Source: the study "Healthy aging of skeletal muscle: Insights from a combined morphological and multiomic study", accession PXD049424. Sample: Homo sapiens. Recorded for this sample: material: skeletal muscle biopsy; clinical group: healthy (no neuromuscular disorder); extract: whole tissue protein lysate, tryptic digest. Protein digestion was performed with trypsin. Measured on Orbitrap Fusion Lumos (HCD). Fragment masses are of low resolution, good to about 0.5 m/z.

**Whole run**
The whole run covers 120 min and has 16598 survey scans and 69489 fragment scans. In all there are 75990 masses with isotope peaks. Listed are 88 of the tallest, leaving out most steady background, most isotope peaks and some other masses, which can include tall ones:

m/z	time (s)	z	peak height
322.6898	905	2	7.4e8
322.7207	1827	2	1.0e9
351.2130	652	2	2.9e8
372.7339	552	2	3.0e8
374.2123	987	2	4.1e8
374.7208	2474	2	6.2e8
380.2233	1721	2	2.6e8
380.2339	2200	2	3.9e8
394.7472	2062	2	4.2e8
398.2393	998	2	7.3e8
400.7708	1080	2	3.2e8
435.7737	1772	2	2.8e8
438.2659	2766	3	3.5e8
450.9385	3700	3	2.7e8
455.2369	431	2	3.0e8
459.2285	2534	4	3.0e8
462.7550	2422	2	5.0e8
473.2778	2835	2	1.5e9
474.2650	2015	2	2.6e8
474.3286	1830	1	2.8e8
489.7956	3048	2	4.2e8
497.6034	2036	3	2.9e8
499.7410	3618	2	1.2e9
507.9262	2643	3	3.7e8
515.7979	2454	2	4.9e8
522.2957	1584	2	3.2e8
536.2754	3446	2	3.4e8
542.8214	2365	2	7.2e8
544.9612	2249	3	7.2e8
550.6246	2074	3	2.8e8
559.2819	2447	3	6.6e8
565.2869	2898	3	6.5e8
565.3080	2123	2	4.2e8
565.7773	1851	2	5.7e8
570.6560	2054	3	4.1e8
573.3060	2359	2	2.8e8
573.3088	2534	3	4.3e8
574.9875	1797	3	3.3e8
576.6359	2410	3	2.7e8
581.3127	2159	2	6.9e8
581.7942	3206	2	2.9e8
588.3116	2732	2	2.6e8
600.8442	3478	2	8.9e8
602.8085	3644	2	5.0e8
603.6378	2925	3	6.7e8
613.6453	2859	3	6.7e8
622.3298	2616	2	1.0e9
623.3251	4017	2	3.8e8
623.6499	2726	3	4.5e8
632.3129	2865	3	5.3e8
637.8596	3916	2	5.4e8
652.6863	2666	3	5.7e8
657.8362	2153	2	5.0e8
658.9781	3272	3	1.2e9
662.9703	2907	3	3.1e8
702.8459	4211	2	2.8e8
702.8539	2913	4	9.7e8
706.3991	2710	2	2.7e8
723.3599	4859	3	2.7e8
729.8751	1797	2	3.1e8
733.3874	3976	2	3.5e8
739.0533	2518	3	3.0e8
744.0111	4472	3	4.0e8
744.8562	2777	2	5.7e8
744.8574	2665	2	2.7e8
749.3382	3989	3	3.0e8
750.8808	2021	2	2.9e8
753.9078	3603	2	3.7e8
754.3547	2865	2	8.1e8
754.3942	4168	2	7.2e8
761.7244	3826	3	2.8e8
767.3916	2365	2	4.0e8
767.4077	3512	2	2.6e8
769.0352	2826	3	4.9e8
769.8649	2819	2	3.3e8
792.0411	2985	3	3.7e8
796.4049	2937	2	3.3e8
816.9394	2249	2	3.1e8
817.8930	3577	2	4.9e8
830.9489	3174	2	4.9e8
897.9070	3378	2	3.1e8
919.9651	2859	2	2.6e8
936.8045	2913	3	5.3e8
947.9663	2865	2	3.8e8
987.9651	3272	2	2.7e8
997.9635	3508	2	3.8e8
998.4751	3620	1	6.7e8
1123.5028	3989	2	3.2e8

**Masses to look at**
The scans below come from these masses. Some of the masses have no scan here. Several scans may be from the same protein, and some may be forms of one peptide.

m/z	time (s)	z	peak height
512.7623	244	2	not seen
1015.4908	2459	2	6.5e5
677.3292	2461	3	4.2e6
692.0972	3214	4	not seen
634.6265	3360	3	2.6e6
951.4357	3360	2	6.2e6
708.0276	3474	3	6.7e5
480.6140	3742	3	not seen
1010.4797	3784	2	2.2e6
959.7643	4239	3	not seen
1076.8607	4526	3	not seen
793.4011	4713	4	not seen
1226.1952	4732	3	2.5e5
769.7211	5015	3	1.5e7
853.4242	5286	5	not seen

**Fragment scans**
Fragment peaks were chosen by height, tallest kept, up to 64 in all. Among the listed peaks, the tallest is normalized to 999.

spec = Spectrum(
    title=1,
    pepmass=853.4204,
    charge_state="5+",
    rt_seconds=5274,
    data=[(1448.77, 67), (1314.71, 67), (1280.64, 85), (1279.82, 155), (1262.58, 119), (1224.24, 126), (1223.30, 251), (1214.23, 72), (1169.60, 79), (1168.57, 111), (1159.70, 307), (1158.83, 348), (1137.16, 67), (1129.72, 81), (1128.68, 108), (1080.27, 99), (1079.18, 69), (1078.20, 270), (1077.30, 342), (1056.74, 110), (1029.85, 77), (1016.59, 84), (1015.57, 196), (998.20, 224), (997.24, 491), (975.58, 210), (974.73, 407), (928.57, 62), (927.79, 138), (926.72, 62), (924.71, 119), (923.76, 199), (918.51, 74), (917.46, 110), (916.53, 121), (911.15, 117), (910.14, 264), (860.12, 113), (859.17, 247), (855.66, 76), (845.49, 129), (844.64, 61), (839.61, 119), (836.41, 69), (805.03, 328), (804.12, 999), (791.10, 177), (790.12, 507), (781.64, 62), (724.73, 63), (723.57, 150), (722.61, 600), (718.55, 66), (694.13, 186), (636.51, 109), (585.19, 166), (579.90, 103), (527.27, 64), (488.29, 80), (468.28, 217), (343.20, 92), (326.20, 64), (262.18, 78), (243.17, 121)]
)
What each peak is:
262.18,y2
488.29,y4
845.49,y7
916.53,y8
1015.57,y9
1128.68,y10
1314.71,y11
859.17,y15 2+
923.76,y16 2+
997.24,y17 2+
1077.30,y18 2+
718.55,y18 3+
1158.83,y19 2+
1223.30,y20 2+
1279.82,y21 2+
343.20,b2
579.90,b11 2+
636.51,b12 2+
694.13,b13 2+
722.61,b14 2+
804.12,b15 2+
910.14,b17 2+
974.73,b18 2+
1214.23,y20-H2O 2+
326.20,b2-NH3
1016.59,y9 iso1
1129.72,y10 iso1
Candidates:
  WRPPDHIGAAGLDGYVLEYC(+57.02)FEGTEDWIVANKDLIDK, 90%
Source protein: a variant or close relative of Myosin-binding protein C, slow-type (MYBPC1, Q00872)

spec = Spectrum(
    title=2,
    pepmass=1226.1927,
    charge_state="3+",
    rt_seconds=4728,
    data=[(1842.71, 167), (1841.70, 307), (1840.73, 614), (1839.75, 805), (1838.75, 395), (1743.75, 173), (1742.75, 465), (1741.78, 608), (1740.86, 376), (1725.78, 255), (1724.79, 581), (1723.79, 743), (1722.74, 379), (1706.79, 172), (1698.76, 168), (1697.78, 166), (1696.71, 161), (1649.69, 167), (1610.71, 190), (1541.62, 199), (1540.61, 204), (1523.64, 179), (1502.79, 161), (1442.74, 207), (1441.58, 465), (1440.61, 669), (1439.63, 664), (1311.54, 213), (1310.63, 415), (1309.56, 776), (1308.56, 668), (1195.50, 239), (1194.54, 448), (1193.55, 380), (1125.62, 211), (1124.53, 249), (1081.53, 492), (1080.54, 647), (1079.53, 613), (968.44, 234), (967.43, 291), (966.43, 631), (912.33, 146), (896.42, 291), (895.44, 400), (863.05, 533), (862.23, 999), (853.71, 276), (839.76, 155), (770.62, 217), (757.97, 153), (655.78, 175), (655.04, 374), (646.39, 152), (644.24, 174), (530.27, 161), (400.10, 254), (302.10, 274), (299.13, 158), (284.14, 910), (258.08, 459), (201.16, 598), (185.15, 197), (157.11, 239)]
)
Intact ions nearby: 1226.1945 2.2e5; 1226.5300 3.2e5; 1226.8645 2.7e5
What each peak is: no ion series assigned
Candidates: none found

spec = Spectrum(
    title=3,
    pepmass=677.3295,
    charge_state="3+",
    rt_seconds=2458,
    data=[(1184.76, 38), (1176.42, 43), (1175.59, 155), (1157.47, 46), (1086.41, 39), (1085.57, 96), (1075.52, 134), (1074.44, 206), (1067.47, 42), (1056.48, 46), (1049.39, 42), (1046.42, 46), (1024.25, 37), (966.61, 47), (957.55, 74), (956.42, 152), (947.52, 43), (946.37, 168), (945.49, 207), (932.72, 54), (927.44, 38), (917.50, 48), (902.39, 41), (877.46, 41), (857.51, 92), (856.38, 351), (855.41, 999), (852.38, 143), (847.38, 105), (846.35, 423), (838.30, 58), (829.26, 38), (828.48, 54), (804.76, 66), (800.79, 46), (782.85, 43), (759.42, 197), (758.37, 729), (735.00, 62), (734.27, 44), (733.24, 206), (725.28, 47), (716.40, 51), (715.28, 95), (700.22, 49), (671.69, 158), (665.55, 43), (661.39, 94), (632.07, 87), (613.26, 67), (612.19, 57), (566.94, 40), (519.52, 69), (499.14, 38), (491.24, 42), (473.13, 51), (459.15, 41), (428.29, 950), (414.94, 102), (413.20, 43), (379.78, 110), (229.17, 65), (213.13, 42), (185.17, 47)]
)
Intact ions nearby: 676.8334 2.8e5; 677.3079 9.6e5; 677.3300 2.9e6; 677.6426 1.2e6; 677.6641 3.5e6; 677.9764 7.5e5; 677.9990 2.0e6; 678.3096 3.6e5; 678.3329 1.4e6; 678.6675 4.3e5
What each peak is:
661.39,y6
758.37,y7
379.78,y7 2+
855.41,y8
428.29,y8 2+
956.42,y9
1085.57,y10
733.24,b6
846.35,b7
945.49,b8
1074.44,b9
1175.59,b10
1067.47,y10-H2O
715.28,b6-H2O
927.44,b8-H2O
1056.48,b9-H2O
917.50,a8
671.69,parent-H2O 3+
716.40,b6-H2O iso1
734.27,b6 iso1
759.42,y7 iso1
847.38,b7 iso1
856.38,y8 iso1
957.55,y9 iso1
1075.52,b9 iso1
1086.41,y10 iso1
1176.42,b10 iso1
Candidates:
  KDSDWTLVETPPGEEQAK, 90%
Source protein: a variant or close relative of Myosin-binding protein C, slow-type (MYBPC1, Q00872)

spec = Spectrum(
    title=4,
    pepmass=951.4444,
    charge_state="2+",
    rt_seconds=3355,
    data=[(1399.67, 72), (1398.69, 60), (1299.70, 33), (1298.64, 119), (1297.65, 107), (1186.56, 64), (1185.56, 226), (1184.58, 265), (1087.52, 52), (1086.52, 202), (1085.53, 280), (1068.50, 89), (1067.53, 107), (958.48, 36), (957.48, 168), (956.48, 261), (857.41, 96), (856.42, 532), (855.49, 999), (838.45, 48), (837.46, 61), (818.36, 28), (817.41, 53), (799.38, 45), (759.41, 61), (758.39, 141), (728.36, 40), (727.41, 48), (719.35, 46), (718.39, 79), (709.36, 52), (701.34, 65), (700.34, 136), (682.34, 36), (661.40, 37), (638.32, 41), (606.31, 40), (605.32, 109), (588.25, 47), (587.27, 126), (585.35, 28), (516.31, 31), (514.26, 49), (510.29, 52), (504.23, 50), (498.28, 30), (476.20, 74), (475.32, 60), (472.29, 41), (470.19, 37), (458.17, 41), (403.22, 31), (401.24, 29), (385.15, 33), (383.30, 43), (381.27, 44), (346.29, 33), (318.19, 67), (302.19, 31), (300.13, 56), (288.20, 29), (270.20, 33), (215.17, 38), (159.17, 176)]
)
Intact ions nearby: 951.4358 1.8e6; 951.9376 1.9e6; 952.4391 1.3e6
Against scan 3, the neutral mass is about 128.09 Da lighter. Shared peaks include that scan's y6, y7, y8, y9 and y10. Moved by the same mass: scan 3's b6 to 605.32 (b5 here), b7 to 718.39 (b6 here), b8 to 817.41 (b7 here).
What each peak is:
346.29,y3
475.32,y4
661.40,y6
758.39,y7
855.49,y8
956.48,y9
1085.53,y10
1184.58,y11
1297.65,y12
1398.69,y13
318.19,b3
504.23,b4
605.32,b5
718.39,b6
817.41,b7
1298.64,b12
458.17,y4-NH3
837.46,y8-H2O
1067.53,y10-H2O
300.13,b3-H2O
700.34,b6-H2O
799.38,b7-H2O
476.20,a4
1399.67,a13
587.27,b5-H2O or y5-NH3
159.17,immonium W
606.31,b5 iso1
719.35,b6 iso1
759.41,y7 iso1
818.36,b7 iso1
856.42,y8 iso1
957.48,y9 iso1
1086.52,y10 iso1
1185.56,y11 iso1
1299.70,b12 iso1
Candidates:
  DSDWTLVETPPGEEQAK, 99%
Source protein: a variant or close relative of Myosin-binding protein C, slow-type (MYBPC1, Q00872)

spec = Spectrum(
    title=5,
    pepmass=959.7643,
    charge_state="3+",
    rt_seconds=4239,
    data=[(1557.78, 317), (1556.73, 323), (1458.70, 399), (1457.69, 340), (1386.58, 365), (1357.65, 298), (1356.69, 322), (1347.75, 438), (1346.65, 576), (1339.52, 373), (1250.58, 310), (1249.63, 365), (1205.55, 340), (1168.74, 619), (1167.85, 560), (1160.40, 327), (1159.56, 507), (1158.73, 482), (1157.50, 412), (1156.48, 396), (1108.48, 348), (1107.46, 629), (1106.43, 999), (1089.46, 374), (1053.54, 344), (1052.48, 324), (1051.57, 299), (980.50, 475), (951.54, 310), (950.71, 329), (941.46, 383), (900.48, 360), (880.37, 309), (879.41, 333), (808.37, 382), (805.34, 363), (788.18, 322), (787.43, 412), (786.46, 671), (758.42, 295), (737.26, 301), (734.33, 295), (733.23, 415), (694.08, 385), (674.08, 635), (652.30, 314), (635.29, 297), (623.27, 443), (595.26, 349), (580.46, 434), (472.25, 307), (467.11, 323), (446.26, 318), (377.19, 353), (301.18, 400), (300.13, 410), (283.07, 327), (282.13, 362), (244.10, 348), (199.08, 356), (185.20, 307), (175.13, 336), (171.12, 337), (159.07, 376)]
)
What each peak is:
652.30,y6
1106.43,y12
1205.55,y13
377.19,b3
733.23,b6
635.29,y6-NH3
805.34,y9-H2O
159.07,immonium W
1107.46,y12 iso1
Candidates:
  TC(+57.02)DIKDPSQN(+0.98)INWVVPEGGGGPAYNGM, 30%
  TC(+57.02)DIKDPSQ(+0.98)NINWVVPEGGGGPAYNGM, 20%
  TC(+57.02)DIKDPSQNIN(+0.98)WVVPEGGGGPAYNGM, 20%
The peaks do not settle the modification site.
Source protein: Electron transfer flavoprotein-ubiquinone oxidoreductase, mitochondrial (ETFDH, Q16134), if the peptide is right

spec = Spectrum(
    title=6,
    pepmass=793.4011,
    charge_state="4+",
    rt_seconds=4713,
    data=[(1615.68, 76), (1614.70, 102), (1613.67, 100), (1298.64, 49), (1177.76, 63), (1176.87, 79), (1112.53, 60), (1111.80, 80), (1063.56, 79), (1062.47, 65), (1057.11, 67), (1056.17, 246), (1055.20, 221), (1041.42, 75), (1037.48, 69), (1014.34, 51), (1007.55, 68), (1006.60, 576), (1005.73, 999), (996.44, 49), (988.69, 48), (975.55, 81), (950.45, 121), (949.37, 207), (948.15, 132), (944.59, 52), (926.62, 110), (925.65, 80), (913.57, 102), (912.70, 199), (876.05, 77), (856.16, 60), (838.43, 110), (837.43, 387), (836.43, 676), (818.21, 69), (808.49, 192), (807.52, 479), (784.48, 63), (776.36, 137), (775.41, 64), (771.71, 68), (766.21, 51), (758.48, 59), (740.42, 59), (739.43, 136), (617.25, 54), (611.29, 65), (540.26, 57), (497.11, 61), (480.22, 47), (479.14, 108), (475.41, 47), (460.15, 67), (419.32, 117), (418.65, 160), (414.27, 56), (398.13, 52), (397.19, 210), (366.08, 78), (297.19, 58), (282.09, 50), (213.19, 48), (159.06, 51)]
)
What each peak is:
540.26,y4
611.29,y5
739.43,y7
836.43,y8
418.65,y8 2+
949.37,y9
475.41,y9 2+
1062.47,y10
366.08,b3
479.14,b4
771.71,b14 2+
1613.67,b15
807.52,b15 2+
856.16,b16 2+
912.70,b17 2+
948.15,b18 2+
1005.73,b19 2+
1055.20,b20 2+
1111.80,b21 2+
996.44,b19-H2O 2+
480.22,b4 iso1
740.42,y7 iso1
837.43,y8 iso1
1614.70,b15 iso1
Candidates:
  DCFIIYQGHHGDVGAPIADVILPGAAYTEK, 90%
Source protein: NADH-ubiquinone oxidoreductase 75 kDa subunit, mitochondrial (NDUFS1, P28331)

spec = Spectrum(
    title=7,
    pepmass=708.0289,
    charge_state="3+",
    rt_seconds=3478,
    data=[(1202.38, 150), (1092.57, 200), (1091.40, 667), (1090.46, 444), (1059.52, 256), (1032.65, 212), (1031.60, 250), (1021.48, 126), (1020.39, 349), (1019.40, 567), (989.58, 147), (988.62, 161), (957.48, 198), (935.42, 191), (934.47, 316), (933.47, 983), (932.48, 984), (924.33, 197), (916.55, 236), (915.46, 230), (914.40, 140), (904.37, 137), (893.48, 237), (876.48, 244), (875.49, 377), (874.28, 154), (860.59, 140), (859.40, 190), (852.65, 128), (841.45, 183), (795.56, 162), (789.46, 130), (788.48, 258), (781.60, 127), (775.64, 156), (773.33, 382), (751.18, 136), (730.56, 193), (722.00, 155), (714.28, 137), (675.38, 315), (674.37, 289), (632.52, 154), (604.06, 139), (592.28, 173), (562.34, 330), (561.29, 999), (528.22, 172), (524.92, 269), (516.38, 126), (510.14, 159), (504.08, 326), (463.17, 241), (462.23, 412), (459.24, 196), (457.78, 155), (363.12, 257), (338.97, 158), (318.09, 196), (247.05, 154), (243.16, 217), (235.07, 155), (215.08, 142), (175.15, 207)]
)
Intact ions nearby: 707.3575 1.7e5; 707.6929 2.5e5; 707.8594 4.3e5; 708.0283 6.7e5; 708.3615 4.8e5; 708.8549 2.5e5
What each peak is:
175.15,y1
363.12,y3
462.23,y4
561.29,y5
674.37,y6
876.48,y8
933.47,y9
675.38,y13 2+
773.33,b7
904.37,b8
1019.40,b9
510.14,b9 2+
1090.46,b10
781.60,b15 2+
859.40,y8-NH3
988.62,y19-H2O 2+
562.34,y5 iso1
934.47,y9 iso1
1020.39,b9 iso1
Candidates:
  KTESIDVMDAVGSN(+0.98)IVVSTR, 65%
Source protein: NADH-ubiquinone oxidoreductase 75 kDa subunit, mitochondrial (NDUFS1, P28331), if the peptide is right

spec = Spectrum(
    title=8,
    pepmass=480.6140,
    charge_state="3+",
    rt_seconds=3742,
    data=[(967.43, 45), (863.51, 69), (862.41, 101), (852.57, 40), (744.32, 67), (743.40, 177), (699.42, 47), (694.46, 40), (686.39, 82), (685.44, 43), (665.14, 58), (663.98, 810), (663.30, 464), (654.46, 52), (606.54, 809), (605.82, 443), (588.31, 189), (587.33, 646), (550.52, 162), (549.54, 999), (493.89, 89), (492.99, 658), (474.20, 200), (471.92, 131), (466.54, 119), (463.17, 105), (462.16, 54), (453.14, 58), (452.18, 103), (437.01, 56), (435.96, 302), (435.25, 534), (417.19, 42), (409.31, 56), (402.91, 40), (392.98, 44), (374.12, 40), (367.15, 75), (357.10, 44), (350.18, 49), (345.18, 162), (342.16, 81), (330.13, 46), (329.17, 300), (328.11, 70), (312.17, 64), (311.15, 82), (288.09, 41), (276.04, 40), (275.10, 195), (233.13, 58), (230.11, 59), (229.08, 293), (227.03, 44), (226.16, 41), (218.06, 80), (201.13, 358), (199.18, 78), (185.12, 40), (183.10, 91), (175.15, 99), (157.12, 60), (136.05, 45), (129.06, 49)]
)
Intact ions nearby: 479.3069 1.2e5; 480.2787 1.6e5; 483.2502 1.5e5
What each peak is: no ion series assigned
Candidates: no confident match

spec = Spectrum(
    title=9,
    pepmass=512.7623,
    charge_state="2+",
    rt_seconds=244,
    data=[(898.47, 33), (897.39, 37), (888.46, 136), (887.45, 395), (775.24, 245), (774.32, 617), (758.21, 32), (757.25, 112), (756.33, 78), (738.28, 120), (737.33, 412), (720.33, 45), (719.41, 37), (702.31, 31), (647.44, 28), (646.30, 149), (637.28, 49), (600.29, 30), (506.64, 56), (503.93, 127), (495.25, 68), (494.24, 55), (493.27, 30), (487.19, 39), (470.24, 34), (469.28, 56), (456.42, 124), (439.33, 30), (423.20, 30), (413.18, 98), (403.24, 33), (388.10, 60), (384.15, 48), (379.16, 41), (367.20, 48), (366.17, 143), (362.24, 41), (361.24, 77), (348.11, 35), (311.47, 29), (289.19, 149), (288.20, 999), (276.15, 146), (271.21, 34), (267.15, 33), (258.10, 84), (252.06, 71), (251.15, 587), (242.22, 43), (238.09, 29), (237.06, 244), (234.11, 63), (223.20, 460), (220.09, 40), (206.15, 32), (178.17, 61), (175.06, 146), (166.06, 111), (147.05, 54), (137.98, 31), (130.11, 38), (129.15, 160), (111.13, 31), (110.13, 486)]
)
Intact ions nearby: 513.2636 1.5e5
What each peak is:
175.06,y1
288.20,y2
403.24,y3
646.30,y5
774.32,y6
887.45,y7
251.15,b2
379.16,b3
493.27,b4
737.33,b6
271.21,y2-NH3
756.33,y6-H2O
757.25,y6-NH3
361.24,b3-H2O
720.33,b6-NH3
223.20,a2
503.93,parent-H2O 2+
647.44,y5 iso1
738.28,b6 iso1
758.21,y6-NH3 iso1
775.24,y6 iso1
888.46,y7 iso1
Candidates:
  HLQNEDIR, 99%
Source protein: Protein FAM240C (FAM240C, A0A1B0GVR7)

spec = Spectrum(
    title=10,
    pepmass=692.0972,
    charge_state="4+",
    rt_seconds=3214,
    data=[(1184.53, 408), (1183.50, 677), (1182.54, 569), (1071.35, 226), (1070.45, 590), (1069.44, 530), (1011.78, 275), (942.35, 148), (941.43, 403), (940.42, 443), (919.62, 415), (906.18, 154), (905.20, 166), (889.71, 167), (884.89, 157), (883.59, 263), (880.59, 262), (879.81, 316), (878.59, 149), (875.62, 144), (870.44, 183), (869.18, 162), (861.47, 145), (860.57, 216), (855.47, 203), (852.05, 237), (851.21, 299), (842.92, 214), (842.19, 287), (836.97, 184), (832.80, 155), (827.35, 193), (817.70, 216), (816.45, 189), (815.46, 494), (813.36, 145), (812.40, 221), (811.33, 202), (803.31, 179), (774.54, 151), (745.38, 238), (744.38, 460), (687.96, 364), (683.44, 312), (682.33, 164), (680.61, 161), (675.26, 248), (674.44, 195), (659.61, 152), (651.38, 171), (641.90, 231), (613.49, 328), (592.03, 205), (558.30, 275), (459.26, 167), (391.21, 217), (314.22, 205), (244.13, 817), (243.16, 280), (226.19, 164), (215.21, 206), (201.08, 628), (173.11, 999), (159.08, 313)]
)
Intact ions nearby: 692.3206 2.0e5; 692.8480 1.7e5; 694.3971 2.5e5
What each peak is: no ion series assigned
Candidates: unidentified

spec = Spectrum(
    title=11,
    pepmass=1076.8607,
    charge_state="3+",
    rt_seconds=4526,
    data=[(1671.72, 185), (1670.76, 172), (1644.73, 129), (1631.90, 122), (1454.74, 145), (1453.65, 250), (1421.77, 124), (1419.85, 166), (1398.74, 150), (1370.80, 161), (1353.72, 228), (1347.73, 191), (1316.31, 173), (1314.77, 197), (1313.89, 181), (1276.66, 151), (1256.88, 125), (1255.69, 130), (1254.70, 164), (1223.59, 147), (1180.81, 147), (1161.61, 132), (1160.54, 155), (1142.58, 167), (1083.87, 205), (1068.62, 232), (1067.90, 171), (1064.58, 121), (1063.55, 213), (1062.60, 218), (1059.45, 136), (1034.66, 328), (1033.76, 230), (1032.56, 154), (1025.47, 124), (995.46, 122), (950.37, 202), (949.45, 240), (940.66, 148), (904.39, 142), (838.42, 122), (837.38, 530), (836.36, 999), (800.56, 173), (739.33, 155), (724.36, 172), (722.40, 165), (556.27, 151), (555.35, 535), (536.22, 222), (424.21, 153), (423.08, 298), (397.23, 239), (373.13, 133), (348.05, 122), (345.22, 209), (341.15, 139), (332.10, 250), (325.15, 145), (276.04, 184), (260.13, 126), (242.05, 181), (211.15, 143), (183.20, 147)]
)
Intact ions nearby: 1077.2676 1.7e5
What each peak is:
739.33,y7
836.36,y8
949.45,y9
1062.60,y10
1161.61,y11
1276.66,y12
1347.73,y13
423.08,b3
536.22,b4
800.56,b14 2+
1670.76,b15
1083.87,b20 2+
276.04,b2 or y2
722.40,b12 2+ or y7-NH3
1025.47,b19-NH3 2+ or b19-H2O 2+
837.38,y8 iso1
1671.72,b15 iso1
Candidates:
  DC(+57.02)FIIYQGHHGDVGAPIADVILPGAAYTEK selected as M+1, 40%
  DC(+57.02)FIIYQ(+0.98)GHHGDVGAPIADVILPGAAYTEK, 30%
The 1 Da shift has two readings: isotope or deamidation.
Source protein: NADH-ubiquinone oxidoreductase 75 kDa subunit, mitochondrial (NDUFS1, P28331), if the peptide is right

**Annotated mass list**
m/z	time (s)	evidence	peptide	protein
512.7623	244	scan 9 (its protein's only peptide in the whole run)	HLQNEDIR	FAM240C (rests on one peptide)
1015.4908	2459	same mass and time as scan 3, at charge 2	KDSDWTLVETPPGEEQAK	a variant or close relative of MYBPC1
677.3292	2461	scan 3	KDSDWTLVETPPGEEQAK	a variant or close relative of MYBPC1
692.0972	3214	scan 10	not assigned	-
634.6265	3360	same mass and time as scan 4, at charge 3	DSDWTLVETPPGEEQAK	a variant or close relative of MYBPC1
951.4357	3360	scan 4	DSDWTLVETPPGEEQAK	a variant or close relative of MYBPC1
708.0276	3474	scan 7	KTESIDVMDAVGSN(+0.98)IVVSTR (uncertain)	NDUFS1, if the peptide is right
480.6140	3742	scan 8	not assigned	-
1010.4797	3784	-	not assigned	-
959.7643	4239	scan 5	TC(+57.02)DIKDPSQN(+0.98)INWVVPEGGGGPAYNGM (only a guess)	ETFDH, if the peptide is right
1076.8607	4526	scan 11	DC(+57.02)FIIYQGHHGDVGAPIADVILPGAAYTEK selected as M+1 (only a guess)	NDUFS1, if the peptide is right
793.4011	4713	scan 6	DCFIIYQGHHGDVGAPIADVILPGAAYTEK	NDUFS1
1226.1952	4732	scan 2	not assigned	-
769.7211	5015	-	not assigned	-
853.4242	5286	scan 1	WRPPDHIGAAGLDGYVLEYC(+57.02)FEGTEDWIVANKDLIDK	a variant or close relative of MYBPC1

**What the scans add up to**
- Scans 1, 3 and 4: 3 peptides of Myosin-binding protein C, slow-type (MYBPC1, Q00872) or of its close relatives.